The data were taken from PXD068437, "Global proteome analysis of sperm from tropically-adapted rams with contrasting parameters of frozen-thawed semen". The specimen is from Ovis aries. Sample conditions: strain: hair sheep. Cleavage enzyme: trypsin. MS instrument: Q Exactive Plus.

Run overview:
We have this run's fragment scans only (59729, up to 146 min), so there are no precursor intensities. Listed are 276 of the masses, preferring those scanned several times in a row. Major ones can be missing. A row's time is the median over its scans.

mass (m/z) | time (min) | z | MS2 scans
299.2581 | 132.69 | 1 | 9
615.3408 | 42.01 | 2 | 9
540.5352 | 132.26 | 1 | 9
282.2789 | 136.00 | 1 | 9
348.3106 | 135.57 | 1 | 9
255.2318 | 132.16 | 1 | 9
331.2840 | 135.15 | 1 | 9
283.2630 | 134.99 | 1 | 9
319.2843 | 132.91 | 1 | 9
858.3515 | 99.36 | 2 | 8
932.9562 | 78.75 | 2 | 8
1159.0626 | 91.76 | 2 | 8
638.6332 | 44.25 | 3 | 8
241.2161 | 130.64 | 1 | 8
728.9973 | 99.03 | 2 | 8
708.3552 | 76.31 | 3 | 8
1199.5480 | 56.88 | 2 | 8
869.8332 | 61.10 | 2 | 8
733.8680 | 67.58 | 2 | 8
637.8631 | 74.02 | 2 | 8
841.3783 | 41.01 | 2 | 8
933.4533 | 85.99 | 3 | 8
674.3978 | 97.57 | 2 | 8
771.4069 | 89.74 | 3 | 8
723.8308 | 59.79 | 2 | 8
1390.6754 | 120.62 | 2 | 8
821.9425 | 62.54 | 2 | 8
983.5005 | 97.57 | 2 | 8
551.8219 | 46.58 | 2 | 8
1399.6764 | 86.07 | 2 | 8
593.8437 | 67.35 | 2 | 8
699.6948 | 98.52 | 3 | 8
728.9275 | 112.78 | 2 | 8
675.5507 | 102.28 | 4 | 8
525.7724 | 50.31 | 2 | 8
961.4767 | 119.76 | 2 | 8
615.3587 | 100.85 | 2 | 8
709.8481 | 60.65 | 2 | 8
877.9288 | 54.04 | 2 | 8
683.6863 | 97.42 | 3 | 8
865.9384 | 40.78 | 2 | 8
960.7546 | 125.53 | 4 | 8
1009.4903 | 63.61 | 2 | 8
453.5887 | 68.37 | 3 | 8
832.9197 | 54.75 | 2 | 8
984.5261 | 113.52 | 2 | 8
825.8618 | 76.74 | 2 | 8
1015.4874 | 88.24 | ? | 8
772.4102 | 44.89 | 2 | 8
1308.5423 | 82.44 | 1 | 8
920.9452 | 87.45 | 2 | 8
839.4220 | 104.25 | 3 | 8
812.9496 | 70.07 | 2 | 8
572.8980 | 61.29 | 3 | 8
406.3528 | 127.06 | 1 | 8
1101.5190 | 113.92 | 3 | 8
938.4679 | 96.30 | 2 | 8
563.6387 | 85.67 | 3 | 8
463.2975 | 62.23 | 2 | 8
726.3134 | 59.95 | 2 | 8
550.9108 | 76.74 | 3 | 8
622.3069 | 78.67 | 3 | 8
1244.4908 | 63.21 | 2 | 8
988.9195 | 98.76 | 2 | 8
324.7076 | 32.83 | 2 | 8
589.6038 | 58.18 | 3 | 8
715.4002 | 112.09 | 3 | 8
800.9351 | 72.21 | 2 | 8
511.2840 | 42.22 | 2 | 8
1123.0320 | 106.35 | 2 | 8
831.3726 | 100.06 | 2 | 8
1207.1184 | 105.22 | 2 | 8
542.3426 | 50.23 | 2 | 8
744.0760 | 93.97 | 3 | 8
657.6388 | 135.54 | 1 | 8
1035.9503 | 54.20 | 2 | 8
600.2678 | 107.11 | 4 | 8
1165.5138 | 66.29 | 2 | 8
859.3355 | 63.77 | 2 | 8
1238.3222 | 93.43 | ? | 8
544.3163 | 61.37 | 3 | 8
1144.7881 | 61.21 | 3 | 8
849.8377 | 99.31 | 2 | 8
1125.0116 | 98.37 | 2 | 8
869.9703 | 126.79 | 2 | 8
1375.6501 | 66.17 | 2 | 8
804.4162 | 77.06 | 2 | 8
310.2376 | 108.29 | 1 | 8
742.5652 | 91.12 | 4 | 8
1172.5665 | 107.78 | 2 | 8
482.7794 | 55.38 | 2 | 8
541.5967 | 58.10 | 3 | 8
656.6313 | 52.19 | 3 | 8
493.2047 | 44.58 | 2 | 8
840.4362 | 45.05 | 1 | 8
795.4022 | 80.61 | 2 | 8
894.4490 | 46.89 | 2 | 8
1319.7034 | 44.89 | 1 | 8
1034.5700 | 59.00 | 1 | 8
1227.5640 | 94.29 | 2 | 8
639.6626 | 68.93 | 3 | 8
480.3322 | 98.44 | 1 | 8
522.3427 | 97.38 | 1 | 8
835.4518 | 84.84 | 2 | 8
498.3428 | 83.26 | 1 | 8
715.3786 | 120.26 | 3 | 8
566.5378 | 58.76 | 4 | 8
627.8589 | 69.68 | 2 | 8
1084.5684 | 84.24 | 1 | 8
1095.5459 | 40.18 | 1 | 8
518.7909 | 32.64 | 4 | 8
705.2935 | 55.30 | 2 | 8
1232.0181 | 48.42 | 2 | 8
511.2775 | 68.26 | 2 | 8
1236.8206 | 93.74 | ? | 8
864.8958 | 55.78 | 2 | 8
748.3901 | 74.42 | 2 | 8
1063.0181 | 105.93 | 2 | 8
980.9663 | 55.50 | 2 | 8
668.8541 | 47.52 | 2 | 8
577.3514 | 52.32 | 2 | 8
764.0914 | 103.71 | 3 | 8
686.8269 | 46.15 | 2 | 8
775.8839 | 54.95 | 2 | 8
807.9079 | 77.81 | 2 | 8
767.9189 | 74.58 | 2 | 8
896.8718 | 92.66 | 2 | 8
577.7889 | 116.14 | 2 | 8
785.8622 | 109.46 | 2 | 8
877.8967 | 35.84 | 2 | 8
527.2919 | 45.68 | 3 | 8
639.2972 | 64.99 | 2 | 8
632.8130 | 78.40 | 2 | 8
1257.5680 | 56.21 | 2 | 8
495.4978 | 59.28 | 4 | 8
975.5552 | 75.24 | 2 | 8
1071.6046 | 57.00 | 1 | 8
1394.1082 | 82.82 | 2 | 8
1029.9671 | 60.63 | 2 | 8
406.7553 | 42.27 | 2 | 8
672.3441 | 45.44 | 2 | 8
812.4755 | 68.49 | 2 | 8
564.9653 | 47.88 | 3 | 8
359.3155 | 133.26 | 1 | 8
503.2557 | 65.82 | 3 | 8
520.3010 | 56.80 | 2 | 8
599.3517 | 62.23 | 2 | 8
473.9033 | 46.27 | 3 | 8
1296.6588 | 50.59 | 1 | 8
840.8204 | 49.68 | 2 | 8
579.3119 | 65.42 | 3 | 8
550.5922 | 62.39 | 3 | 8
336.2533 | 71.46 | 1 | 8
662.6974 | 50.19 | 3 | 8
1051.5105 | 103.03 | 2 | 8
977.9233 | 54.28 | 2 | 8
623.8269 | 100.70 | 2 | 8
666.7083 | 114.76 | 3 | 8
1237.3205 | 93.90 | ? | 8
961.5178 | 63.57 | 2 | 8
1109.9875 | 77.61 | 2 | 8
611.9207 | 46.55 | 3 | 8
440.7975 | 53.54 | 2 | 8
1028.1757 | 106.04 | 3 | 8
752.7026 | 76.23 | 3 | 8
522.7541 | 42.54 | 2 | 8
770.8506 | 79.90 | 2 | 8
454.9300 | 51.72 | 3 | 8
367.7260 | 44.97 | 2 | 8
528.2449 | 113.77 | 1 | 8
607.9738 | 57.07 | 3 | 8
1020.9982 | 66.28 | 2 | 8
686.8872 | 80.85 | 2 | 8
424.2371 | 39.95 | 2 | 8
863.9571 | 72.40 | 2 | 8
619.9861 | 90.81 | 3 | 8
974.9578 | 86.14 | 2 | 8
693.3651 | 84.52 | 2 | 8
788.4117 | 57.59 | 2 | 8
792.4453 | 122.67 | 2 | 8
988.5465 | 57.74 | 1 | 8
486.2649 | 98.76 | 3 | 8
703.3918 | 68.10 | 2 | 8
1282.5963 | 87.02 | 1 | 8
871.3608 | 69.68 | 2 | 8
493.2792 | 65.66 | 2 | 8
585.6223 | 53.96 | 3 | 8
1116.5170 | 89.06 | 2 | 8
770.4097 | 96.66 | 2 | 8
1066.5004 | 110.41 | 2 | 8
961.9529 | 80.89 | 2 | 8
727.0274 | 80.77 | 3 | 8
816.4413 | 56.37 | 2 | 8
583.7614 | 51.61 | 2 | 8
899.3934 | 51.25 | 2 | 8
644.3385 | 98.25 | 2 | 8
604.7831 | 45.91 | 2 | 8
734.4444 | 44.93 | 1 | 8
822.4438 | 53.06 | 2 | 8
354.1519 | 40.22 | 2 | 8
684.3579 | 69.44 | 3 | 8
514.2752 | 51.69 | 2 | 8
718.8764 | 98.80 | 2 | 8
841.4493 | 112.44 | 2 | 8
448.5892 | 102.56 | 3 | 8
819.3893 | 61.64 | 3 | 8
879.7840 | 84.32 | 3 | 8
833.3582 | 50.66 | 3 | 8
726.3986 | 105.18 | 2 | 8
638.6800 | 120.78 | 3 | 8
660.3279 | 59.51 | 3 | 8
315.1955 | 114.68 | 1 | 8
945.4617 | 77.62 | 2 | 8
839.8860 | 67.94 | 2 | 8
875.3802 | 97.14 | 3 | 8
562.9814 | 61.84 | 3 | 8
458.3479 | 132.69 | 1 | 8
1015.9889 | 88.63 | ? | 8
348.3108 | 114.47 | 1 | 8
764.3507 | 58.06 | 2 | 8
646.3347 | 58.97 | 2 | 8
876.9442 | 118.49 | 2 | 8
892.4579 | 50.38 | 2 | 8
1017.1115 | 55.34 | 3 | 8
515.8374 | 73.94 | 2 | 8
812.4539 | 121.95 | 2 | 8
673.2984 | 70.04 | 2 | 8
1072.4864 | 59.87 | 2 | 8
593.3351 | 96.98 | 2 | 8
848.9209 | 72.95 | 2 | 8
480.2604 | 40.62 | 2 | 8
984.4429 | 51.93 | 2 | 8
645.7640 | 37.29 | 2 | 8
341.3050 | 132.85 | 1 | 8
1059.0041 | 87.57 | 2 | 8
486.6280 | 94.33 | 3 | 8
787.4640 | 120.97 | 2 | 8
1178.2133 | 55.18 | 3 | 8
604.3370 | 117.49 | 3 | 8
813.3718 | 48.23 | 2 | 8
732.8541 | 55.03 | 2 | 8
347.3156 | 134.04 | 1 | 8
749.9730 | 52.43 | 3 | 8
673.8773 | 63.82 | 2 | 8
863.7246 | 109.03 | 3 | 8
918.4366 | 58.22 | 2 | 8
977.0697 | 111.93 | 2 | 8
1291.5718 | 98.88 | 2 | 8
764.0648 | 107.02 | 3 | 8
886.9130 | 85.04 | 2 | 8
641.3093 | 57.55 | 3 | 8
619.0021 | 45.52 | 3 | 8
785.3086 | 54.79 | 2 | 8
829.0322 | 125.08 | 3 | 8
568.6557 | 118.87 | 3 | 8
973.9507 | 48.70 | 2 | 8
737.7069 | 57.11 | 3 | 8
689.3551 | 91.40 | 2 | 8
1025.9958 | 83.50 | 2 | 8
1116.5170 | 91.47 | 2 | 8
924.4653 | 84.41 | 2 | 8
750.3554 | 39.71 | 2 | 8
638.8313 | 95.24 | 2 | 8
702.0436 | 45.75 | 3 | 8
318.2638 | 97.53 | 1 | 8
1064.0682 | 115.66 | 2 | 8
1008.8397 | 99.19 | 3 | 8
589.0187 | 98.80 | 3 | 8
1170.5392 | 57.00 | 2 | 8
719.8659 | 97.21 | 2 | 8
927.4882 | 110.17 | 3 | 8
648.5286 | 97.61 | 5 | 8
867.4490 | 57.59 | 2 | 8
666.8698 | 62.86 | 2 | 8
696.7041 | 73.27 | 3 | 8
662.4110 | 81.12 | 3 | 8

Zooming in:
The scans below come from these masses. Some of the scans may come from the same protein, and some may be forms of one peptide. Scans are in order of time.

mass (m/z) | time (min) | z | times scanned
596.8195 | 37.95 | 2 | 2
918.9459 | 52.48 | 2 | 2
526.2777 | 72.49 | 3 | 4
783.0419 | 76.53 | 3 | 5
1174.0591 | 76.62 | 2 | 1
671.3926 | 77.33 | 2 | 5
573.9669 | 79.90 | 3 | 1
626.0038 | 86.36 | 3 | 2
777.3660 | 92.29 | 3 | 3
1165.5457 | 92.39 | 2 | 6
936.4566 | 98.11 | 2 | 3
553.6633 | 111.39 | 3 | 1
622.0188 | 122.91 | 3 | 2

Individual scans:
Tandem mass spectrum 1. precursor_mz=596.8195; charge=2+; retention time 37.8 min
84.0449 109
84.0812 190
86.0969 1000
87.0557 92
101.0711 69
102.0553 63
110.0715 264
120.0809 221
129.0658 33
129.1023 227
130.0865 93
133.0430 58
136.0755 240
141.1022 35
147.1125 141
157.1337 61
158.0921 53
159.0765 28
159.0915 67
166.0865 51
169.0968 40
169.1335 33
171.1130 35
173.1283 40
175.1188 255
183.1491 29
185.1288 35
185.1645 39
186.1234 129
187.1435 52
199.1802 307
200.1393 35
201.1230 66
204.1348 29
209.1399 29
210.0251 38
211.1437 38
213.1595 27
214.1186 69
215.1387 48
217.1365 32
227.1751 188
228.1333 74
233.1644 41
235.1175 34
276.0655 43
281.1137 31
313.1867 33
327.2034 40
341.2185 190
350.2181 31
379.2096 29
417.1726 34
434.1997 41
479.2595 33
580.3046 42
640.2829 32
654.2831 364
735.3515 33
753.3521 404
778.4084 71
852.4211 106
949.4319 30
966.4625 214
Annotated peaks: 86.0969 [immonium L/I], 753.3521 [y7], 654.2831 [y6], 199.1802 [a2], 175.1188 [y1], 136.0755 [immonium Y], 966.4625 [y9], 341.2185 [b3], 227.1751 [b2], 186.1234 [internal NV-CO], 852.4211 [y8], 87.0557 [immonium N], 228.1333 [internal LN], 214.1186 [internal NV], 158.0921 [y1-NH3], 434.1997 [y4], 327.2034 [internal LNV], 200.1393 [internal LN-CO], 417.1726 [y4-NH3], 313.1867 [internal NVV], 949.4319 [y9-NH3]
Peptide: LLNVVGYSGDR
Certainty: 0.99
Runners-up: nothing close
From: Uncharacterized protein (A0AC11DSX8)

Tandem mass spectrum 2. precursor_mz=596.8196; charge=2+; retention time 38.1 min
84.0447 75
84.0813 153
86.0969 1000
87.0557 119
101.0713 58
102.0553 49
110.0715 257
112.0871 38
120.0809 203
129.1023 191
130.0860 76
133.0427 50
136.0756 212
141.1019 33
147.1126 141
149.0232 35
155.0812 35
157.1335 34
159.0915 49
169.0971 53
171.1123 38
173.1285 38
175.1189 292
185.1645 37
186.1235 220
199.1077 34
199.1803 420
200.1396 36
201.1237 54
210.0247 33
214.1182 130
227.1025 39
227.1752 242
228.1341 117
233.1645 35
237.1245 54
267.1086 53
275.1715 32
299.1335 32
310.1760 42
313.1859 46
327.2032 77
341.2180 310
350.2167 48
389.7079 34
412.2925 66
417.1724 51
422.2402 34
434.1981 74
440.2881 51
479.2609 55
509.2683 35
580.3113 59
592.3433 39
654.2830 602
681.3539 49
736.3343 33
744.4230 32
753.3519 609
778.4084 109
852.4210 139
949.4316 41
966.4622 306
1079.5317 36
Same precursor as scan 1 and at about the same time. Recurring here: scan 1's b2, b3, y1, y4, y6, y7, y8 and y9.
Annotated peaks: 86.0969 [immonium L/I], 753.3519 [y7], 654.2830 [y6], 199.1803 [a2], 341.2180 [b3], 966.4622 [y9], 175.1189 [y1], 227.1752 [b2], 186.1235 [internal NV-CO], 136.0756 [immonium Y], 852.4210 [y8], 214.1182 [internal NV], 87.0557 [immonium N], 228.1341 [internal LN], 327.2032 [internal LNV], 434.1981 [y4], 412.2925 [a4], 440.2881 [b4], 417.1724 [y4-NH3], 313.1859 [internal NVV], 949.4316 [y9-NH3], 112.0871 [immonium R-NH3], 200.1396 [internal LN-CO], 299.1335 [y5++]
Peptide: LLNVVGYSGDR
Certainty: 0.99
Runners-up: nothing close
From: Uncharacterized protein (A0AC11DSX8)

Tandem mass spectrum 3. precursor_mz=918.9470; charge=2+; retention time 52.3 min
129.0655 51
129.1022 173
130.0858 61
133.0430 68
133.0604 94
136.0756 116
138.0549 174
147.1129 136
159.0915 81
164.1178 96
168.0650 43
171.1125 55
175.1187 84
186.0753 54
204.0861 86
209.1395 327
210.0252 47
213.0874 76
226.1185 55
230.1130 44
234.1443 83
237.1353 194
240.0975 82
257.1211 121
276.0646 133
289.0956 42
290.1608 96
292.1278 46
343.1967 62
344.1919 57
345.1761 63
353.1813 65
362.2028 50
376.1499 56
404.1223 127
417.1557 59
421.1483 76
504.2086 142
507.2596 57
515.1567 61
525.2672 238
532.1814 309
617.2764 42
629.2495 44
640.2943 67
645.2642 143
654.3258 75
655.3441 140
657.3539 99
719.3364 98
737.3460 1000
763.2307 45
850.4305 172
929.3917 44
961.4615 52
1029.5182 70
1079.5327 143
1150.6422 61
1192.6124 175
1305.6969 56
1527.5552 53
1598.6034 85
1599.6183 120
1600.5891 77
Annotated peaks: 737.3460 [y6], 532.1814 [b4], 525.2672 [y4], 1192.6124 [y10], 129.1022 [y1-H2O], 850.4305 [y7], 645.2642 [b5], 1079.5327 [y9], 504.2086 [internal PDYQ], 147.1129 [y1], 276.0646 [b2], 404.1223 [b3], 136.0756 [immonium Y], 719.3364 [y6-H2O], 234.1443 [y2], 213.0874 [internal PD], 133.0430 [immonium C(cam)], 640.2943 [y5], 345.1761 [y3-NH3], 343.1967 [internal LTQ], 515.1567 [b4-NH3], 130.0858 [y1-NH3], 417.1557 [internal C[Carbamidomethyl]QQ], 507.2596 [y4-H2O], 344.1919 [y3-H2O], 1305.6969 [y11], 376.1499 [internal PDY], 961.4615 [y8-NH3], 362.2028 [y3], 292.1278 [internal YQ], 230.1130 [internal TQ], 289.0956 [internal C[Carbamidomethyl]Q]
Peptide: DC[Carbamidomethyl]QQILTQIPDYQSK
Certainty: 0.99
Runners-up: nothing close
From: Uncharacterized protein (A0AC11DSX8)

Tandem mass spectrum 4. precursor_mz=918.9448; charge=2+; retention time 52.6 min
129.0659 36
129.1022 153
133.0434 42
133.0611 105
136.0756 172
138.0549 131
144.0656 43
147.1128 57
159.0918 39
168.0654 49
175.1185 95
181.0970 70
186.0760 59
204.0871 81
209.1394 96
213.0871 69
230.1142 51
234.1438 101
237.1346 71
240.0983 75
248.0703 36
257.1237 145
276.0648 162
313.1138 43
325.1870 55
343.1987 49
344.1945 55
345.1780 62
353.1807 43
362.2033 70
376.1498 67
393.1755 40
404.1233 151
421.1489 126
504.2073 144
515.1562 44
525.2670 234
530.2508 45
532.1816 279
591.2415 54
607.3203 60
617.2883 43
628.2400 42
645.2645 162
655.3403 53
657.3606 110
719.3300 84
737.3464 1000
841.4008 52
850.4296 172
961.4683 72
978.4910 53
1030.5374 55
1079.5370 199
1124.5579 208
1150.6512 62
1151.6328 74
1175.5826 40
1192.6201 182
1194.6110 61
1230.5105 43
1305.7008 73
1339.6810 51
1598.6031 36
Same precursor as scan 3 and at about the same time. Shared peaks include that scan's y2, y3, y4, y6, y7, y9, y10 and y11.
Annotated peaks: 737.3464 [y6], 532.1816 [b4], 525.2670 [y4], 1079.5370 [y9], 1192.6201 [y10], 136.0756 [immonium Y], 850.4296 [y7], 645.2645 [b5], 276.0648 [b2], 129.1022 [y1-H2O], 404.1233 [b3], 257.1237 [internal QQ], 504.2073 [internal PDYQ], 234.1438 [y2], 719.3300 [y6-H2O], 1305.7008 [y11], 961.4683 [y8-NH3], 362.2033 [y3], 213.0871 [internal PD], 376.1498 [internal PDY], 345.1780 [y3-NH3], 147.1128 [y1], 344.1945 [y3-H2O], 325.1870 [internal LTQ-H2O], 591.2415 [internal PDYQS], 978.4910 [y8], 230.1142 [internal TQ], 343.1987 [internal LTQ], 515.1562 [b4-NH3], 133.0434 [immonium C(cam)], 628.2400 [b5-NH3], 248.0703 [a2]
Peptide: DC[Carbamidomethyl]QQILTQIPDYQSK
Certainty: 0.99
Runners-up: nothing close
From: Uncharacterized protein (A0AC11DSX8)

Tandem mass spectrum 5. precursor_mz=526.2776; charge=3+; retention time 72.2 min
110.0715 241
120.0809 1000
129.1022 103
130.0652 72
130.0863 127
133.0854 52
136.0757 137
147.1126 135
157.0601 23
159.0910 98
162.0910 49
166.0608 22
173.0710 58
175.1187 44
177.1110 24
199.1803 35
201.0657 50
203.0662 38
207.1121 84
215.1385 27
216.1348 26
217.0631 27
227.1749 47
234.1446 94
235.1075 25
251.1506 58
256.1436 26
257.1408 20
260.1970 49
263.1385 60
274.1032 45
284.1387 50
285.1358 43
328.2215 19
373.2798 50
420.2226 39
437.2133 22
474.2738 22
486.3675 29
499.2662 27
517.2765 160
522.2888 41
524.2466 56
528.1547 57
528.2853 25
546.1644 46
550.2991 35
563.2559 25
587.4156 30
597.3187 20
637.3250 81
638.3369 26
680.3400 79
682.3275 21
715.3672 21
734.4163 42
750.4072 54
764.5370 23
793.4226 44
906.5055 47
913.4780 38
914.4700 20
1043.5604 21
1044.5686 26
Annotated peaks: 120.0809 [immonium F], 110.0715 [immonium H], 517.2765 [y4], 136.0757 [immonium Y], 147.1126 [y1], 130.0863 [y1-NH3], 129.1022 [y1-H2O], 159.0910 [immonium W], 234.1446 [y2], 207.1121 [a2], 680.3400 [y5], 251.1506 [internal IH], 284.1387 [internal PW], 227.1749 [internal LI], 906.5055 [y7], 274.1032 [internal SDA], 793.4226 [y6], 522.2888 [y8++], 420.2226 [y3], 203.0662 [internal SD], 199.1803 [internal LI-CO], 499.2662 [y4-H2O], 216.1348 [y2-H2O], 256.1436 [internal PW-CO], 1044.5686 [y8 M+1], 235.1075 [b2], 437.2133 [internal DAIH], 1043.5604 [y8]
Peptide: FSDAIHLIYPWSK
Certainty: 0.99
Runners-up: nothing close
From: Uncharacterized protein (A0AC11DSX8)

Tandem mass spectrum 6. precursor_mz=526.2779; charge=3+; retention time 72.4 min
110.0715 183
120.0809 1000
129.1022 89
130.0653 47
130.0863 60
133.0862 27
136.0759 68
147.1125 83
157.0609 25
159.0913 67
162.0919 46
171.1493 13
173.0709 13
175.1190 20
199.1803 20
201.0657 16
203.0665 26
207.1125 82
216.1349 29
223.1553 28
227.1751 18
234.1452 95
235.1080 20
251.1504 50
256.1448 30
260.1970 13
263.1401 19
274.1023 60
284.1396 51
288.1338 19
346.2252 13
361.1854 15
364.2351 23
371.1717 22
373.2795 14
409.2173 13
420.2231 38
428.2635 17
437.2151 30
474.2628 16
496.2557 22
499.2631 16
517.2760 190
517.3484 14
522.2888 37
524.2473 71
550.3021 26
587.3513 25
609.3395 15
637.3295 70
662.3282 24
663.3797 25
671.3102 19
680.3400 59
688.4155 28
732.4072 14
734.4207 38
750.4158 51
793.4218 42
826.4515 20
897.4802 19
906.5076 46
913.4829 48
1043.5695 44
The same precursor as scan 5 and at about the same time. Shared peaks include scan 5's y2, y3, y4, y5, y6, y7, y8 and y8++.
Annotated peaks: 120.0809 [immonium F], 517.2760 [y4], 110.0715 [immonium H], 234.1452 [y2], 129.1022 [y1-H2O], 147.1125 [y1], 207.1125 [a2], 136.0759 [immonium Y], 159.0913 [immonium W], 130.0863 [y1-NH3], 274.1023 [internal SDA], 680.3400 [y5], 284.1396 [internal PW], 251.1504 [internal IH], 906.5076 [y7], 1043.5695 [y8], 793.4218 [y6], 420.2231 [y3], 522.2888 [y8++], 256.1448 [internal PW-CO], 437.2151 [internal DAIH], 216.1349 [y2-H2O], 223.1553 [internal IH-CO], 203.0665 [internal SD], 662.3282 [y5-H2O], 364.2351 [internal IHL], 371.1717 [internal PWS], 235.1080 [b2], 199.1803 [internal LI-CO], 671.3102 [b6], 897.4802 [b8], 227.1751 [internal LI], 499.2631 [y4-H2O]
Peptide: FSDAIHLIYPWSK
Certainty: 0.99
Runners-up: nothing close
From: Uncharacterized protein (A0AC11DSX8)

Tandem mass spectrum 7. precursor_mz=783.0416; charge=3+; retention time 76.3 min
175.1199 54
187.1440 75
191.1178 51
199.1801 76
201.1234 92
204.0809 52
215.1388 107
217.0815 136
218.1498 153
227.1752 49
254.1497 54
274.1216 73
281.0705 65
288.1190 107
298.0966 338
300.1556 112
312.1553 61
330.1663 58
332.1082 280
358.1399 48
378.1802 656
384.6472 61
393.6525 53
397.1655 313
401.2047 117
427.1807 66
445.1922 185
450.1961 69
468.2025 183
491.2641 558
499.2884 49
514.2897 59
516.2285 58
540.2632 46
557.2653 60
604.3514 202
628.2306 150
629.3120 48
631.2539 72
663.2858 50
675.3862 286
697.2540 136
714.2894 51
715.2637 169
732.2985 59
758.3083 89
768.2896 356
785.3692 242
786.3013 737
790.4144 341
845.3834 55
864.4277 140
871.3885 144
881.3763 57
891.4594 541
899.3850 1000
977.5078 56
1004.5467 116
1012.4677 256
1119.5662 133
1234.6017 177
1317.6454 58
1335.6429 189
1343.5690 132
Annotated peaks: 899.3850 [b8], 786.3013 [b7], 378.1802 [y3], 491.2641 [y4], 891.4594 [y8], 768.2896 [b7-H2O], 790.4144 [y7], 298.0966 [b2], 397.1655 [b3], 675.3862 [y6], 332.1082 [internal TDD], 1012.4677 [b9], 604.3514 [y5], 1335.6429 [y12], 445.1922 [internal LTDD], 468.2025 [b4], 1234.6017 [y11], 715.2637 [b6], 218.1498 [y2], 628.2306 [b5], 871.3885 [a8], 697.2540 [b6-H2O], 217.0815 [internal TD], 1119.5662 [y10], 1343.5690 [b12], 401.2047 [internal LTDA], 1004.5467 [y9], 300.1556 [internal DAI], 288.1190 [internal TDA], 215.1388 [internal LT], 201.1234 [y2-NH3], 758.3083 [a7], 199.1801 [internal LL-CO], 187.1440 [internal LT-CO], 274.1216 [internal IC[Carbamidomethyl]], 450.1961 [b8++], 384.6472 [b7-H2O++], 312.1553 [internal LTD-H2O], 557.2653 [b10++], 330.1663 [internal LTD], 1317.6454 [y12-H2O], 881.3763 [b8-H2O], 393.6525 [b7++], 663.2858 [b12-H2O++], 227.1752 [internal LL], 358.1399 [b6++]
Peptide: C[Carbamidomethyl]HVAC[Carbamidomethyl]SALLTDDLTDAIIC[Carbamidomethyl]AK
Certainty: 0.99
Runners-up: nothing close
From: Glycosyl hydrolases family 22 (GH22) domain-containing protein (JEQ12_004218, A0A835ZTT5)

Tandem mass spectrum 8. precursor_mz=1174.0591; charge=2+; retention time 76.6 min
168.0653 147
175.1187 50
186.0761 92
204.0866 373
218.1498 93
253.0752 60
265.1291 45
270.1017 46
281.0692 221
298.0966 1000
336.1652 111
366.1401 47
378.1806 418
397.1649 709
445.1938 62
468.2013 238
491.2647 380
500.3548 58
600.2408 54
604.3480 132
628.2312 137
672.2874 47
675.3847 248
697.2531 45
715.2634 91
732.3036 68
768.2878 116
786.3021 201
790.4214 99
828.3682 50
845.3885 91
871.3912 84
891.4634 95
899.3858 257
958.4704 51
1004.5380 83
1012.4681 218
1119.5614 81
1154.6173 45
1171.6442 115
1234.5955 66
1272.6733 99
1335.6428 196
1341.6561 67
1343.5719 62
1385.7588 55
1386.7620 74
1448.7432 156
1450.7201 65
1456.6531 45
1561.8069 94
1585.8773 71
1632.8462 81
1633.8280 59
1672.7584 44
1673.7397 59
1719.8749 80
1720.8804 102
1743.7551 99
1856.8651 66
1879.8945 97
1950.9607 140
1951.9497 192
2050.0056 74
The same neutral mass as scan 7, at another charge and at about the same time. Shared peaks include that scan's y4, y5, y6, y8, y9, y10, y11 and y12.
Annotated peaks: 298.0966 [b2], 397.1649 [b3], 378.1806 [y3], 491.2647 [y4], 899.3858 [b8], 675.3847 [y6], 468.2013 [b4], 1012.4681 [b9], 786.3021 [b7], 1335.6428 [y12], 1951.9497 [y18 M+1], 1448.7432 [y13], 1950.9607 [y18], 628.2312 [b5], 604.3480 [y5], 768.2878 [b7-H2O], 1720.8804 [y16 M+1], 1743.7551 [b16], 1879.8945 [y17], 891.4634 [y8], 1561.8069 [y14], 218.1498 [y2], 715.2634 [b6], 871.3912 [a8], 1004.5380 [y9], 1632.8462 [y15], 1119.5614 [y10], 1719.8749 [y16], 2050.0056 [y19], 1856.8651 [b17], 1234.5955 [y11], 445.1938 [internal LTDD], 1343.5719 [b12], 600.2408 [a5], 672.2874 [b12++], 270.1017 [a2], 697.2531 [b6-H2O], 1456.6531 [b13]
Peptide: C[Carbamidomethyl]HVAC[Carbamidomethyl]SALLTDDLTDAIIC[Carbamidomethyl]AK
Certainty: 0.99
Runners-up: nothing close
From: Glycosyl hydrolases family 22 (GH22) domain-containing protein (JEQ12_004218, A0A835ZTT5)

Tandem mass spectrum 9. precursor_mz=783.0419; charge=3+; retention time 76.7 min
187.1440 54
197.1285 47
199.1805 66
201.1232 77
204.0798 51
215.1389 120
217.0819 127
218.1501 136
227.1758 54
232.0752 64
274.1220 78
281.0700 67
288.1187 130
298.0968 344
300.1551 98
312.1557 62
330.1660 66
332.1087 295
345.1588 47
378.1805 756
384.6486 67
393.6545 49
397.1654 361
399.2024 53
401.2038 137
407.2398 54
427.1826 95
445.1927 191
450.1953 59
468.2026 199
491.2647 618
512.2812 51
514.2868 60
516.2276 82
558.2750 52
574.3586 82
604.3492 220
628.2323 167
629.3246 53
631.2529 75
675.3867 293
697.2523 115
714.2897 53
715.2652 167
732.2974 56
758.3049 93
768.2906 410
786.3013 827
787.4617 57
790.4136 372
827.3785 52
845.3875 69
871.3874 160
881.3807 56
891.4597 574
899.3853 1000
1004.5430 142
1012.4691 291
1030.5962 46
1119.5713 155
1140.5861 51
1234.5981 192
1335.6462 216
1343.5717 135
The same neutral mass as scan 8, at another charge and at about the same time. Shared peaks include scan 8's y4, y5, y6, y8, y9, y10, y11 and y12.
Annotated peaks: 899.3853 [b8], 786.3013 [b7], 378.1805 [y3], 491.2647 [y4], 891.4597 [y8], 768.2906 [b7-H2O], 790.4136 [y7], 397.1654 [b3], 298.0968 [b2], 332.1087 [internal TDD], 675.3867 [y6], 1012.4691 [b9], 604.3492 [y5], 1335.6462 [y12], 468.2026 [b4], 1234.5981 [y11], 445.1927 [internal LTDD], 715.2652 [b6], 628.2323 [b5], 871.3874 [a8], 1119.5713 [y10], 1004.5430 [y9], 401.2038 [internal LTDA], 218.1501 [y2], 1343.5717 [b12], 288.1187 [internal TDA], 217.0819 [internal TD], 215.1389 [internal LT], 697.2523 [b6-H2O], 300.1551 [internal DAI], 758.3049 [a7], 274.1220 [internal IC[Carbamidomethyl]], 201.1232 [y2-NH3], 384.6486 [b7-H2O++], 330.1660 [internal LTD], 199.1805 [internal LL-CO], 232.0752 [internal AC[Carbamidomethyl]], 312.1557 [internal LTD-H2O], 450.1953 [b8++], 881.3807 [b8-H2O], 227.1758 [internal LL], 187.1440 [internal LT-CO], 204.0798 [internal AC[Carbamidomethyl]-CO], 393.6545 [b7++], 197.1285 [internal LT-H2O], 345.1588 [internal IC[Carbamidomethyl]A]
Peptide: C[Carbamidomethyl]HVAC[Carbamidomethyl]SALLTDDLTDAIIC[Carbamidomethyl]AK
Certainty: 0.99
Runners-up: nothing close
From: Glycosyl hydrolases family 22 (GH22) domain-containing protein (JEQ12_004218, A0A835ZTT5)

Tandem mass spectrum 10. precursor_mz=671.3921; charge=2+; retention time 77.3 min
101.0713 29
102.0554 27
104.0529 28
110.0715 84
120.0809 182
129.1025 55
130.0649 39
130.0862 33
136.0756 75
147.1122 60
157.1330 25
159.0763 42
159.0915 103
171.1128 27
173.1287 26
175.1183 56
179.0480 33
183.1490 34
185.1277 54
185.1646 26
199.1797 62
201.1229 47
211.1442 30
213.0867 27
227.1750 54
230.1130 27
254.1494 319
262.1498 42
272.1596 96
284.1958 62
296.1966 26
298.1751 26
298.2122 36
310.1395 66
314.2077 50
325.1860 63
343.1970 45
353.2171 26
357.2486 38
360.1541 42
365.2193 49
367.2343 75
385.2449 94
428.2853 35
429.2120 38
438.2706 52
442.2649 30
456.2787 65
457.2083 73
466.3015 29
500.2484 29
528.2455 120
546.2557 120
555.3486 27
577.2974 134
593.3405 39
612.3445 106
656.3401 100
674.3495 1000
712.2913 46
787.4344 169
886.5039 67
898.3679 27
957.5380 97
Annotated peaks: 674.3495 [y6], 254.1494 [b3-H2O], 120.0809 [immonium F], 787.4344 [y7], 577.2974 [y5], 528.2455 [internal PPDFA], 656.3401 [y6-H2O], 957.5380 [y9], 272.1596 [b3], 385.2449 [b4], 367.2343 [b4-H2O], 457.2083 [internal PPDF], 886.5039 [y8], 310.1395 [internal PPD], 456.2787 [b5], 284.1958 [internal LAV], 199.1797 [internal LL-CO], 147.1122 [y1], 129.1025 [y1-H2O], 227.1750 [internal LL], 185.1277 [internal LA], 438.2706 [b5-H2O], 314.2077 [internal SLL], 365.2193 [y3], 201.1229 [y2-NH3], 159.0763 [b2], 360.1541 [internal PDF], 357.2486 [a4], 298.2122 [internal LLA], 428.2853 [a5], 183.1490 [internal LP-CO], 130.0862 [y1-NH3], 211.1442 [internal LP], 213.0867 [internal PD], 555.3486 [b6], 171.1128 [internal AV], 296.1966 [internal SLL-H2O], 157.1330 [internal LA-CO]
Peptide: ASLLAVLPPDFAK
Certainty: 0.99
Runners-up: nothing close
From: Uncharacterized protein (A0AC11DSX8)

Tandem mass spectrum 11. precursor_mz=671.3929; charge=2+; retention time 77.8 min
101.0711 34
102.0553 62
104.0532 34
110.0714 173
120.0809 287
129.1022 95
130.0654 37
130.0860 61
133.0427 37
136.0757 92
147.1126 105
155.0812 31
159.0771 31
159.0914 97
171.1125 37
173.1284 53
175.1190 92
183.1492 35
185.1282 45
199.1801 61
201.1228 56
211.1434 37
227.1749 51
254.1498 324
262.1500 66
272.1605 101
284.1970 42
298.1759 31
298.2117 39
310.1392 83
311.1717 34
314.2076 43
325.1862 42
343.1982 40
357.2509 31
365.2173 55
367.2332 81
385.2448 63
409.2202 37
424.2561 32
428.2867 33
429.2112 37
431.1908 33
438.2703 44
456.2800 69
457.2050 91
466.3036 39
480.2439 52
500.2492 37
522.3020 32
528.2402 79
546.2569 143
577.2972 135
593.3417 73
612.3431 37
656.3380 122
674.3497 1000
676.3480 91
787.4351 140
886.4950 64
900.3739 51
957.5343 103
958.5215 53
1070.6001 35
Same precursor as scan 10 and at about the same time. The peaks in common include that scan's b5, y1, y3, y5, y6, y7, y8 and y9.
Annotated peaks: 674.3497 [y6], 254.1498 [b3-H2O], 120.0809 [immonium F], 787.4351 [y7], 577.2972 [y5], 656.3380 [y6-H2O], 147.1126 [y1], 957.5343 [y9], 272.1605 [b3], 129.1022 [y1-H2O], 457.2050 [internal PPDF], 310.1392 [internal PPD], 367.2332 [b4-H2O], 456.2800 [b5], 886.4950 [y8], 385.2448 [b4], 130.0860 [y1-NH3], 199.1801 [internal LL-CO], 201.1228 [y2-NH3], 365.2173 [y3], 480.2439 [y4], 227.1749 [internal LL], 185.1282 [internal LA], 438.2703 [b5-H2O], 314.2076 [internal SLL], 284.1970 [internal LAV], 298.2117 [internal LLA], 171.1125 [internal AV], 211.1434 [internal LP], 183.1492 [internal LP-CO], 428.2867 [a5], 431.1908 [internal PDFA], 357.2509 [a4], 159.0771 [b2]
Peptide: ASLLAVLPPDFAK
Certainty: 0.99
Runners-up: nothing close
From: Uncharacterized protein (A0AC11DSX8)

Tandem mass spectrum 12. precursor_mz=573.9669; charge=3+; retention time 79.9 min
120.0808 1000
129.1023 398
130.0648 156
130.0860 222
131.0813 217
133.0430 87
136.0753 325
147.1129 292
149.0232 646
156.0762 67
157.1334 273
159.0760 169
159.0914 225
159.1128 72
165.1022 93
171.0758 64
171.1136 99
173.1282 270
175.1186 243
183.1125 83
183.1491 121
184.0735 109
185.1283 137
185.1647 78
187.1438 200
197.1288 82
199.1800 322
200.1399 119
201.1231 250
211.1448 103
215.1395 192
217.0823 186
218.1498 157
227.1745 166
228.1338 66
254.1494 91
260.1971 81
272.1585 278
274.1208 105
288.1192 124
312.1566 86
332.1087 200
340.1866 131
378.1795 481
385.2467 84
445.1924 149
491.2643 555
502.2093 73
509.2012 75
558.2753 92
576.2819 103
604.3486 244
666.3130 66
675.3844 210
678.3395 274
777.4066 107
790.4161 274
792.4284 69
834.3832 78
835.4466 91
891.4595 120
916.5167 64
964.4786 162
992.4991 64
Against scan 7, this peptide measures about 627.22 Da lighter. Recurring here: scan 7's y2, y3, y4, y5, y6, y7 and y8. Moved by the same mass: scan 7's b7 to 159.0760 (b2 here), b8 to 272.1585 (b3 here), b9 to 385.2467 (b4 here).
Annotated peaks: 491.2643 [y4], 378.1795 [y3], 129.1023 [y1-H2O], 147.1129 [y1], 272.1585 [b3], 790.4161 [y7], 201.1231 [y2-NH3], 604.3486 [y5], 130.0860 [y1-NH3], 131.0813 [a2], 675.3844 [y6], 332.1087 [internal TDD], 159.0760 [b2], 218.1498 [y2], 445.1924 [internal LTDD], 288.1192 [internal TDA], 891.4595 [y8], 200.1399 [y2-H2O], 254.1494 [b3-H2O], 133.0430 [immonium C(cam)], 385.2467 [b4]
Peptide: SALLTDDLTDAIIC[Carbamidomethyl]AK
Certainty: 0.99
Runners-up: nothing close
From: Glycosyl hydrolases family 22 (GH22) domain-containing protein (JEQ12_004218, A0A835ZTT5)

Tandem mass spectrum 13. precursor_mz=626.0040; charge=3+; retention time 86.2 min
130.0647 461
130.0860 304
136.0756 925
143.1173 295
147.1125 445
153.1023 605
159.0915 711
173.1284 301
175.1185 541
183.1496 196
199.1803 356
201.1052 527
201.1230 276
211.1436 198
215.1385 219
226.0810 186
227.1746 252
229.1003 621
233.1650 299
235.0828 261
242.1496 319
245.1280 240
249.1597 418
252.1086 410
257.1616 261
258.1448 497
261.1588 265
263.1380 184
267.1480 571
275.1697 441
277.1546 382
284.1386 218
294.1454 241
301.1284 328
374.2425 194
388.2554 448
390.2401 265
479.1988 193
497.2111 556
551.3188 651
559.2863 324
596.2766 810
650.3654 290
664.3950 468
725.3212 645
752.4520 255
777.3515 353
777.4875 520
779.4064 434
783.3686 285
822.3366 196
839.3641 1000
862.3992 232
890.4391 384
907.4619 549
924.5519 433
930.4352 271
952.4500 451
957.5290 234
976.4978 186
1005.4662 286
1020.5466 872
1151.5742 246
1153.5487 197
Annotated peaks: 839.3641 [b8], 136.0756 [immonium Y], 596.2766 [b6], 551.3188 [y4], 725.3212 [b7], 497.2111 [b5], 777.4875 [y6], 258.1448 [y2-NH3], 664.3950 [y5], 952.4500 [b9], 388.2554 [y3], 147.1125 [y1], 275.1697 [y2], 924.5519 [y7], 252.1086 [b2], 130.0860 [y1-NH3], 390.2401 [internal LIY], 235.0828 [b2-NH3], 257.1616 [y2-H2O], 822.3366 [b8-NH3], 374.2425 [internal LFL], 479.1988 [b5-H2O]
Peptide: NHSSAVENLFLIYLQK
Certainty: 0.99
Runners-up: nothing close
From: Uncharacterized protein (A0AC11DSX8)

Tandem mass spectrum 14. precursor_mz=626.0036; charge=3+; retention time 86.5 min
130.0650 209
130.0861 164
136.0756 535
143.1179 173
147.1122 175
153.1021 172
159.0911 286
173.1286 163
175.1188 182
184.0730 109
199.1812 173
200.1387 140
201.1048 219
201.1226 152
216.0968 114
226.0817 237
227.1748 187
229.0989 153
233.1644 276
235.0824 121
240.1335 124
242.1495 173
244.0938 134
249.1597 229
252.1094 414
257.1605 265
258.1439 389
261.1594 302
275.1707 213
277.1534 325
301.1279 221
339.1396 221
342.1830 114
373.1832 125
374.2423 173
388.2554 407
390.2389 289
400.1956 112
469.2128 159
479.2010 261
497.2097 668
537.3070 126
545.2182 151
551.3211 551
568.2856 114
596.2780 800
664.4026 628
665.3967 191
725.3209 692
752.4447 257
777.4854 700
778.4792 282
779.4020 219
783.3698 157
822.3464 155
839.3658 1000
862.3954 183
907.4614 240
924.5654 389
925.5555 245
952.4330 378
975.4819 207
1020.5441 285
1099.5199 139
The same precursor as scan 13 and at about the same time. Recurring here: that scan's b8, y1, y2, y3, y4, y5, y6 and y7.
Annotated peaks: 839.3658 [b8], 596.2780 [b6], 777.4854 [y6], 725.3209 [b7], 497.2097 [b5], 664.4026 [y5], 551.3211 [y4], 136.0756 [immonium Y], 252.1094 [b2], 388.2554 [y3], 924.5654 [y7], 258.1439 [y2-NH3], 277.1534 [internal IY], 261.1594 [internal LF], 390.2389 [internal LIY], 233.1644 [internal LF-CO], 257.1605 [y2-H2O], 479.2010 [b5-H2O], 226.0817 [internal EN-H2O], 249.1597 [internal IY-CO], 339.1396 [b3], 275.1707 [y2], 227.1748 [internal LI], 147.1122 [y1], 242.1495 [internal LQ], 199.1812 [internal LI-CO], 374.2423 [internal LFL], 130.0861 [y1-NH3], 469.2128 [a5], 822.3464 [b8-NH3], 1099.5199 [b10], 244.0938 [internal EN], 537.3070 [internal FLIY], 235.0824 [b2-NH3], 568.2856 [a6], 216.0968 [internal EN-CO]
Peptide: NHSSAVENLFLIYLQK
Certainty: 0.99
Runners-up: nothing close
From: Uncharacterized protein (A0AC11DSX8)

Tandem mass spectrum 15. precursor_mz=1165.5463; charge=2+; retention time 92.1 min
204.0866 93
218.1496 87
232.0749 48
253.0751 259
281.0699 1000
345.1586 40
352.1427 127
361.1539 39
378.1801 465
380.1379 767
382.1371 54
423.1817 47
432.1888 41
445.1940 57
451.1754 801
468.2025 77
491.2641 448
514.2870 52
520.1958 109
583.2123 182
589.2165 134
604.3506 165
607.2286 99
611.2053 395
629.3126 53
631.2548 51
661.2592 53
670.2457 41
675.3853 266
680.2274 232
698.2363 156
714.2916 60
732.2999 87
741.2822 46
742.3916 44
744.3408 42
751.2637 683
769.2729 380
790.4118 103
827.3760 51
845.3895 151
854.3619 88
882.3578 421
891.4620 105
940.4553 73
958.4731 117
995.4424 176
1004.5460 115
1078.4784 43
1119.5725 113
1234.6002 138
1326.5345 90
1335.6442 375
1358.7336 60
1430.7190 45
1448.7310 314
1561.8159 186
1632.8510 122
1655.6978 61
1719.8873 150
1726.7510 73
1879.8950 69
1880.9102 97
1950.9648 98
Against scan 7, this peptide measures about 17.02 Da lighter. Shared peaks include that scan's y5, y6, y7, y8, y9, y10, y11 and y12. Moved by the same mass: scan 7's b2 to 281.0699, b3 to 380.1379, b4 to 451.1754, b5 to 611.2053, b6 to 698.2363.
Annotated peaks: 281.0699 [b2], 451.1754 [b4], 380.1379 [b3], 751.2637 [b7-H2O], 378.1801 [y3], 491.2641 [y4], 882.3578 [b8], 611.2053 [b5], 769.2729 [b7], 1335.6442 [y12], 1448.7310 [y13], 675.3853 [y6], 253.0751 [a2], 680.2274 [b6-H2O], 1561.8159 [y14], 583.2123 [a5], 995.4424 [b9], 604.3506 [y5], 698.2363 [b6], 1719.8873 [y16], 1234.6002 [y11], 352.1427 [a3], 1632.8510 [y15], 1004.5460 [y9], 1119.5725 [y10], 891.4620 [y8], 790.4118 [y7], 1950.9648 [y18], 1880.9102 [y17 M+1], 1326.5345 [b12], 854.3619 [a8], 218.1496 [y2], 468.2025 [internal HVAC[Carbamidomethyl]], 940.4553 [y17++], 1726.7510 [b16], 1879.8950 [y17], 1655.6978 [b15], 445.1940 [internal LTDD], 232.0749 [internal AC[Carbamidomethyl]], 423.1817 [a4], 741.2822 [a7], 1430.7190 [y13-H2O], 1078.4784 [b10-H2O], 432.1888 [internal C[Carbamidomethyl]SAL], 670.2457 [a6], 345.1586 [internal IC[Carbamidomethyl]A], 361.1539 [y3-NH3]
Peptide: C[Pyro-carbamidomethyl]HVAC[Carbamidomethyl]SALLTDDLTDAIIC[Carbamidomethyl]AK
Certainty: 0.75
Runners-up: nothing close
From: Glycosyl hydrolases family 22 (GH22) domain-containing protein (JEQ12_004218, A0A835ZTT5), if the peptide is right

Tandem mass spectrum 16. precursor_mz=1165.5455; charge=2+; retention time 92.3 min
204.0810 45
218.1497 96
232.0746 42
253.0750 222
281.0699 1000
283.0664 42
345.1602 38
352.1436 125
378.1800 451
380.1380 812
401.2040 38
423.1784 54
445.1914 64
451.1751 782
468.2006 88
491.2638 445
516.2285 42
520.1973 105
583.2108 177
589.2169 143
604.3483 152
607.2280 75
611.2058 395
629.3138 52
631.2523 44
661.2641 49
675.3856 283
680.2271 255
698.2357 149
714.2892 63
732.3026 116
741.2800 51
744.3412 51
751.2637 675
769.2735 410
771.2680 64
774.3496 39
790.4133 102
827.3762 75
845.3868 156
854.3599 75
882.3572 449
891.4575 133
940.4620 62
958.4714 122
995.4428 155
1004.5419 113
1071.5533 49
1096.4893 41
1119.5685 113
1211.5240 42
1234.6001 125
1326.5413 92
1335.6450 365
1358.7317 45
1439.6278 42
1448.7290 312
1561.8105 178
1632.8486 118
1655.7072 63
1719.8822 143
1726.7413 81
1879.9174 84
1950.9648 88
Compared with scan 7, the neutral mass is about 17.03 Da lighter. Shared peaks include scan 7's y5, y6, y7, y8, y9, y10, y11 and y12. Moved by the same mass: that scan's b2 to 281.0699, b3 to 380.1380, b4 to 451.1751, b5 to 611.2058, b6 to 698.2357.
Annotated peaks: 281.0699 [b2], 380.1380 [b3], 451.1751 [b4], 751.2637 [b7-H2O], 378.1800 [y3], 882.3572 [b8], 491.2638 [y4], 769.2735 [b7], 611.2058 [b5], 1335.6450 [y12], 1448.7290 [y13], 675.3856 [y6], 680.2271 [b6-H2O], 253.0750 [a2], 1561.8105 [y14], 583.2108 [a5], 995.4428 [b9], 604.3483 [y5], 698.2357 [b6], 1719.8822 [y16], 891.4575 [y8], 352.1436 [a3], 1234.6001 [y11], 1632.8486 [y15], 1119.5685 [y10], 1004.5419 [y9], 790.4133 [y7], 218.1497 [y2], 1326.5413 [b12], 1950.9648 [y18], 468.2006 [internal HVAC[Carbamidomethyl]], 1879.9174 [y17], 1726.7413 [b16], 854.3599 [a8], 445.1914 [internal LTDD], 1655.7072 [b15], 940.4620 [y17++], 423.1784 [a4], 741.2800 [a7], 204.0810 [internal AC[Carbamidomethyl]-CO], 232.0746 [internal AC[Carbamidomethyl]], 1211.5240 [b11], 1439.6278 [b13], 1096.4893 [b10], 345.1602 [internal IC[Carbamidomethyl]A], 401.2040 [internal LTDA]
Peptide: C[Pyro-carbamidomethyl]HVAC[Carbamidomethyl]SALLTDDLTDAIIC[Carbamidomethyl]AK
Certainty: 0.75
Runners-up: nothing close
From: Glycosyl hydrolases family 22 (GH22) domain-containing protein (JEQ12_004218, A0A835ZTT5), if the peptide is right

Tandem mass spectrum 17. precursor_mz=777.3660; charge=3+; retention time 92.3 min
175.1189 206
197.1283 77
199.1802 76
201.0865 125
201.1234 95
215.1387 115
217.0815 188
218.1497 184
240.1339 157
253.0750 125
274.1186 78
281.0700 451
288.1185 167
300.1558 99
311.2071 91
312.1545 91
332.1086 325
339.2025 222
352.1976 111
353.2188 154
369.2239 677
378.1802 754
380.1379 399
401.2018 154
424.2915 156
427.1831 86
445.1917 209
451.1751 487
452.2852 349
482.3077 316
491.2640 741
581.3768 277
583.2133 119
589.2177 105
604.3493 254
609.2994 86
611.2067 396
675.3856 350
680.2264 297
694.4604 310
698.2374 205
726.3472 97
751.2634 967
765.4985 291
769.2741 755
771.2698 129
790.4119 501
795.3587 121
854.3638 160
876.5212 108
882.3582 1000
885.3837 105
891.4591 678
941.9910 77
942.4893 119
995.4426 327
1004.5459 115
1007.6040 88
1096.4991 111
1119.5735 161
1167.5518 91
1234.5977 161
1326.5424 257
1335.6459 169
Relative to scan 7, the neutral mass is about 17.03 Da lighter. The peaks in common include scan 7's y5, y6, y7, y8, y9, y10, y11 and y12. Moved by the same mass: scan 7's b2 to 281.0700, b3 to 380.1379, b4 to 451.1751, b5 to 611.2067, b6 to 698.2374.
Annotated peaks: 882.3582 [b8], 751.2634 [b7-H2O], 769.2741 [b7], 378.1802 [y3], 491.2640 [y4], 891.4591 [y8], 790.4119 [y7], 451.1751 [b4], 281.0700 [b2], 380.1379 [b3], 611.2067 [b5], 675.3856 [y6], 995.4426 [b9], 332.1086 [internal TDD], 680.2264 [b6-H2O], 1326.5424 [b12], 604.3493 [y5], 445.1917 [internal LTDD], 698.2374 [b6], 217.0815 [internal TD], 218.1497 [y2], 1335.6459 [y12], 288.1185 [internal TDA], 1119.5735 [y10], 1234.5977 [y11], 854.3638 [a8], 401.2018 [internal LTDA], 253.0750 [a2], 583.2133 [a5], 215.1387 [internal LT], 1004.5459 [y9], 1096.4991 [b10], 300.1558 [internal DAI], 201.1234 [y2-NH3], 197.1283 [internal LT-H2O]
Peptide: C[Pyro-carbamidomethyl]HVAC[Carbamidomethyl]SALLTDDLTDAIIC[Carbamidomethyl]AK
Certainty: 0.75
Runners-up: nothing close
From: Glycosyl hydrolases family 22 (GH22) domain-containing protein (JEQ12_004218, A0A835ZTT5), if the peptide is right

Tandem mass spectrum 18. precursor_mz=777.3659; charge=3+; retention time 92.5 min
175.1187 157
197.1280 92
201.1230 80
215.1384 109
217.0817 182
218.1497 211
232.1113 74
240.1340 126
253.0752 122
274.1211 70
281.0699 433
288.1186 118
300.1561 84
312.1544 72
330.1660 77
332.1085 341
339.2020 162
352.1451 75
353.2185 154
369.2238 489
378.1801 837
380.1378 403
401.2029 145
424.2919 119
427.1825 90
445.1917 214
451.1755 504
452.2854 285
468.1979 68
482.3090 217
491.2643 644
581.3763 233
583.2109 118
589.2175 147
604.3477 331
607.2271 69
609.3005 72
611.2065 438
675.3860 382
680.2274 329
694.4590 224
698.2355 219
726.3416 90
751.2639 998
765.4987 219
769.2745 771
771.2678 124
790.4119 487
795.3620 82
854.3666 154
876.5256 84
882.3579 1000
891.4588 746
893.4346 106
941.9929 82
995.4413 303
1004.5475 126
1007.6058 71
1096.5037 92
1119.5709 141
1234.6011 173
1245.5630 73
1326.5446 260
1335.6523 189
Relative to scan 7, the neutral mass is about 17.03 Da lighter. Shared peaks include scan 7's y5, y6, y7, y8, y9, y10, y11 and y12. Moved by the same mass: scan 7's b2 to 281.0699, b3 to 380.1378, b4 to 451.1755, b5 to 611.2065, b6 to 698.2355.
Annotated peaks: 882.3579 [b8], 751.2639 [b7-H2O], 378.1801 [y3], 769.2745 [b7], 891.4588 [y8], 491.2643 [y4], 451.1755 [b4], 790.4119 [y7], 611.2065 [b5], 281.0699 [b2], 380.1378 [b3], 675.3860 [y6], 332.1085 [internal TDD], 604.3477 [y5], 680.2274 [b6-H2O], 995.4413 [b9], 1326.5446 [b12], 698.2355 [b6], 445.1917 [internal LTDD], 218.1497 [y2], 1335.6523 [y12], 217.0817 [internal TD], 1234.6011 [y11], 854.3666 [a8], 401.2029 [internal LTDA], 1119.5709 [y10], 1004.5475 [y9], 253.0752 [a2], 583.2109 [a5], 288.1186 [internal TDA], 215.1384 [internal LT], 197.1280 [internal LT-H2O], 300.1561 [internal DAI], 201.1230 [y2-NH3], 330.1660 [internal LTD], 352.1451 [a3], 312.1544 [internal LTD-H2O], 274.1211 [internal IC[Carbamidomethyl]]
Peptide: C[Pyro-carbamidomethyl]HVAC[Carbamidomethyl]SALLTDDLTDAIIC[Carbamidomethyl]AK
Certainty: 0.75
Runners-up: nothing close
From: Glycosyl hydrolases family 22 (GH22) domain-containing protein (JEQ12_004218, A0A835ZTT5), if the peptide is right

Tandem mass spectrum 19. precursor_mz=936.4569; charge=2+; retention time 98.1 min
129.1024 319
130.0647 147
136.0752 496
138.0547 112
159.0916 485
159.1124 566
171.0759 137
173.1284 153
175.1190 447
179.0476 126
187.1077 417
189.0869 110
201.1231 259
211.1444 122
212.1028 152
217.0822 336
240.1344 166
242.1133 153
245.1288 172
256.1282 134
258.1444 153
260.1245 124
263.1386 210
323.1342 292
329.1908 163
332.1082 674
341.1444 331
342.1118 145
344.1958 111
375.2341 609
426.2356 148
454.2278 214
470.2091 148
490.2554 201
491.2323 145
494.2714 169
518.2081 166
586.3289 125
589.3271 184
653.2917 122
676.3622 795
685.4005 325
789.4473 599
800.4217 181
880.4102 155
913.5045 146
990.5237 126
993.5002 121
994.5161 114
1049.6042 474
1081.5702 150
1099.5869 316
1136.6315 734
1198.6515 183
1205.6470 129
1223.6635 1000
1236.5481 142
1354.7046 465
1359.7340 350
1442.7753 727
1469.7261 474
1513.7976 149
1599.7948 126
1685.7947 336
Annotated peaks: 1223.6635 [y11], 676.3622 [y6], 1136.6315 [y10], 332.1082 [internal SED], 375.2341 [y3], 789.4473 [y7], 159.1124 [a2], 1049.6042 [y9], 1469.7261 [y13], 1354.7046 [y12], 175.1190 [y1], 187.1077 [b2], 1685.7947 [y15], 217.0822 [internal SE], 201.1231 [internal SL], 490.2554 [y4], 589.3271 [y5], 518.2081 [b5], 173.1284 [internal SL-CO], 256.1282 [b3-H2O], 1205.6470 [y11-H2O]
Peptide: SVSEDMSSLFLSVDSLR
Certainty: 0.99
Runners-up: nothing close
From: Uncharacterized protein (A0AC11DSX8)
Further peaks fit a co-eluting peptide: TSAVAPFVWLDVGSIPGR (2+), giving 189.0869 [b2], 260.1245 [b3], 329.1908 [y3], 586.3289 [y6], 685.4005 [y7], 800.4217 [y8], 913.5045 [y9], 1099.5869 [y10], 1198.6515 [y11], 1442.7753 [y13]

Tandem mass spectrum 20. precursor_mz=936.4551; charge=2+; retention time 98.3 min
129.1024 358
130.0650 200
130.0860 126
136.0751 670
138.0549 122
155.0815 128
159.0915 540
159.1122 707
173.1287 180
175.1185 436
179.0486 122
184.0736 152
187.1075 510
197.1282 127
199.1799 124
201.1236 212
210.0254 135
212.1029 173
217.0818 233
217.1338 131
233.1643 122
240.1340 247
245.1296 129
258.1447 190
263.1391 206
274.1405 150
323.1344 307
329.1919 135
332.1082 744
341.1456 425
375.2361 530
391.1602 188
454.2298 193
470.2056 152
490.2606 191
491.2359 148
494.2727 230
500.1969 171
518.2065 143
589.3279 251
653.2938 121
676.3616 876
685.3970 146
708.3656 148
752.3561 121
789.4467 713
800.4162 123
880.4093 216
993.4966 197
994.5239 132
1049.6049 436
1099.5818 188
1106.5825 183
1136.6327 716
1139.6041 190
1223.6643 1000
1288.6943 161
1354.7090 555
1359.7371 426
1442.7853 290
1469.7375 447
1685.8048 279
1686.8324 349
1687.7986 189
Same precursor as scan 19 and at about the same time. Recurring here: scan 19's y6, y7, y9, y10, y11, y12, y13 and y15.
Annotated peaks: 1223.6643 [y11], 676.3616 [y6], 332.1082 [internal SED], 1136.6327 [y10], 789.4467 [y7], 159.1122 [a2], 1354.7090 [y12], 375.2361 [y3], 187.1075 [b2], 1469.7375 [y13], 1049.6049 [y9], 175.1185 [y1], 1685.8048 [y15], 589.3279 [y5], 217.0818 [internal SE], 201.1236 [internal SL], 490.2606 [y4], 173.1287 [internal SL-CO], 500.1969 [b5-H2O], 274.1405 [b3], 518.2065 [b5]
Peptide: SVSEDMSSLFLSVDSLR
Certainty: 0.99
Runners-up: nothing close
From: Uncharacterized protein (A0AC11DSX8)

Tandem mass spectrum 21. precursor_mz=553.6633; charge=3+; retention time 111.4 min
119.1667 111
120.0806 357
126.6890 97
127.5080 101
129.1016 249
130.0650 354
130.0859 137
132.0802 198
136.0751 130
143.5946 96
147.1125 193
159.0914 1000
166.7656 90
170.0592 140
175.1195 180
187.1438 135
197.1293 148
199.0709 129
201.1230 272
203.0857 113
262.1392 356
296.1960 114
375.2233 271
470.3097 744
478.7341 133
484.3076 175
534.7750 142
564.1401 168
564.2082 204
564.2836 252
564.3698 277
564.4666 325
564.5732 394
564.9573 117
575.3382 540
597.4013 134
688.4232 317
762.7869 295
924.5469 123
Annotated peaks: 159.0914 [immonium W], 575.3382 [y5], 262.1392 [y2], 688.4232 [y6], 375.2233 [y3], 129.1016 [y1-H2O], 147.1125 [y1], 484.3076 [b4], 130.0859 [y1-NH3], 597.4013 [b5]
Peptide: KLELISTWLSIIDK
Certainty: 0.99
Runners-up: nothing close
From: Uncharacterized protein (A0AC11DSX8)

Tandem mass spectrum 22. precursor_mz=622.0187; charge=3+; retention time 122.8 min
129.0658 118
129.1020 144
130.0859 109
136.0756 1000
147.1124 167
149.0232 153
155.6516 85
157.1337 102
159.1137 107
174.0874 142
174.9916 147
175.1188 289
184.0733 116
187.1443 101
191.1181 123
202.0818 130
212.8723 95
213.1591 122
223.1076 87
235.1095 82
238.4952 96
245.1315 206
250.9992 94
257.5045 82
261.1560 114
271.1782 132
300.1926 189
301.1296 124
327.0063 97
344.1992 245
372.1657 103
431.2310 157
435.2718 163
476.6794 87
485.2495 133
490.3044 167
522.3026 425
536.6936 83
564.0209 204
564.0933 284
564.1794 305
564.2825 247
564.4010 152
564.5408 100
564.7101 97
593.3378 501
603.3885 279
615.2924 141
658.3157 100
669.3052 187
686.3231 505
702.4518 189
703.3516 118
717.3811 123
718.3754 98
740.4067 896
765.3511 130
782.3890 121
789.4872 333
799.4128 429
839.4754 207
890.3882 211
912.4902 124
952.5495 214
Annotated peaks: 136.0756 [immonium Y], 686.3231 [b6], 799.4128 [b7], 789.4872 [y7], 603.3885 [y5], 344.1992 [internal VLM], 952.5495 [y8], 702.4518 [y6], 300.1926 [internal SVL], 147.1124 [y1], 490.3044 [y4], 431.2310 [internal SVLM], 129.1020 [y1-H2O], 174.0874 [a2], 615.2924 [b5], 485.2495 [internal IYHA], 202.0818 [b2], 912.4902 [b8], 184.0733 [b2-H2O], 130.0859 [y1-NH3], 372.1657 [internal YHA]
Peptide: NSIYHALIYSVLMVIK
Certainty: 0.99
Runners-up: nothing close
From: Uncharacterized protein (A0AC11DSX8)
Further peaks fit a co-eluting peptide: FGVEQDVDMVFASFIR (3+), giving 175.1188 [y1], 435.2718 [y3], 522.3026 [y4], 593.3378 [y5], 740.4067 [y6], 839.4754 [y7], 890.3882 [b8]

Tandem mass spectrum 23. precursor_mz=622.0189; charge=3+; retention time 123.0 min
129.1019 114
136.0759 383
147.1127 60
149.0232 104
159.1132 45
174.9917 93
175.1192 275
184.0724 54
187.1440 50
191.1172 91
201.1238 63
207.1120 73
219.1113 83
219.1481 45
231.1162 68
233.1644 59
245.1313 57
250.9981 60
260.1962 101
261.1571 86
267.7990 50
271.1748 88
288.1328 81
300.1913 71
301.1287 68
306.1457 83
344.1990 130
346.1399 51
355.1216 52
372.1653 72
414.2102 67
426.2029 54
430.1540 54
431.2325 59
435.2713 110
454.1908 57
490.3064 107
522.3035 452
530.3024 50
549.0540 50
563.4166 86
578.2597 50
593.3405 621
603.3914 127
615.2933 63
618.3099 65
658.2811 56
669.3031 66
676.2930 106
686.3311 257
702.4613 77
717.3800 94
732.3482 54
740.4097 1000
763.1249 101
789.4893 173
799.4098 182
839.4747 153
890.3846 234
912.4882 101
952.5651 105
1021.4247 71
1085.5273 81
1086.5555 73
The same precursor as scan 22 and at about the same time. Recurring here: scan 22's b7, b8, y1, y4, y5, y6, y7 and y8.
Annotated peaks: 136.0759 [immonium Y], 686.3311 [b6], 799.4098 [b7], 789.4893 [y7], 344.1990 [internal VLM], 603.3914 [y5], 129.1019 [y1-H2O], 490.3064 [y4], 952.5651 [y8], 260.1962 [y2], 912.4882 [b8], 702.4613 [y6], 372.1653 [internal YHA], 300.1913 [internal SVL], 669.3031 [b6-NH3], 615.2933 [b5], 147.1127 [y1], 431.2325 [internal SVLM], 184.0724 [b2-H2O]
Peptide: NSIYHALIYSVLMVIK
Certainty: 0.99
Runners-up: nothing close
From: Uncharacterized protein (A0AC11DSX8)
Further peaks fit a co-eluting peptide: FGVEQDVDMVFASFIR (3+), giving 175.1192 [y1], 435.2713 [y3], 522.3035 [y4], 593.3405 [y5], 676.2930 [b6], 740.4097 [y6], 839.4747 [y7], 890.3846 [b8], 1021.4247 [b9]

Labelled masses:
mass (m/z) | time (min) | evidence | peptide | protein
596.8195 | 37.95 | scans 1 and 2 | LLNVVGYSGDR | Uncharacterized protein (A0AC11DSX8)
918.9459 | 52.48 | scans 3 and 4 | DC[Carbamidomethyl]QQILTQIPDYQSK | Uncharacterized protein (A0AC11DSX8)
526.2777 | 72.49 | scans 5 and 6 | FSDAIHLIYPWSK | Uncharacterized protein (A0AC11DSX8)
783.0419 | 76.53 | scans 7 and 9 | C[Carbamidomethyl]HVAC[Carbamidomethyl]SALLTDDLTDAIIC[Carbamidomethyl]AK | Glycosyl hydrolases family 22 (GH22) domain-containing protein (A0A835ZTT5)
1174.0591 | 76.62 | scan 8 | C[Carbamidomethyl]HVAC[Carbamidomethyl]SALLTDDLTDAIIC[Carbamidomethyl]AK | Glycosyl hydrolases family 22 (GH22) domain-containing protein (A0A835ZTT5)
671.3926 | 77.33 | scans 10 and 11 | ASLLAVLPPDFAK | Uncharacterized protein (A0AC11DSX8)
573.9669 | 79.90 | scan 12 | SALLTDDLTDAIIC[Carbamidomethyl]AK | Glycosyl hydrolases family 22 (GH22) domain-containing protein (A0A835ZTT5)
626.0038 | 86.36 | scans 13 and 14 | NHSSAVENLFLIYLQK | Uncharacterized protein (A0AC11DSX8)
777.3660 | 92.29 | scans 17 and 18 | C[Pyro-carbamidomethyl]HVAC[Carbamidomethyl]SALLTDDLTDAIIC[Carbamidomethyl]AK (uncertain) | Glycosyl hydrolases family 22 (GH22) domain-containing protein (A0A835ZTT5), if the peptide is right
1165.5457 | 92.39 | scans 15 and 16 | C[Pyro-carbamidomethyl]HVAC[Carbamidomethyl]SALLTDDLTDAIIC[Carbamidomethyl]AK (uncertain) | Glycosyl hydrolases family 22 (GH22) domain-containing protein (A0A835ZTT5), if the peptide is right
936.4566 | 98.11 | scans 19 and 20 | SVSEDMSSLFLSVDSLR | Uncharacterized protein (A0AC11DSX8)
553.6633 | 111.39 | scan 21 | KLELISTWLSIIDK | Uncharacterized protein (A0AC11DSX8)
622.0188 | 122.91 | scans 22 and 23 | NSIYHALIYSVLMVIK | Uncharacterized protein (A0AC11DSX8)

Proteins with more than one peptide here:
- Scans 1, 2, 3, 4, 5, 6, 10, 11, 13, 14, 19, 20, 21, 22 and 23: 8 peptides of Uncharacterized protein (A0AC11DSX8). These scans cover residues 62-90, 186-200, 230-240, 281-296, 381-410 and 459-472 of its 587 residues.
- Scans 7, 8, 9 and 12: 2 peptides of Glycosyl hydrolases family 22 (GH22) domain-containing protein (JEQ12_004218, A0A835ZTT5). These scans cover residues 115-135 of its 216 residues. Scans 15, 16, 17 and 18 may belong here too.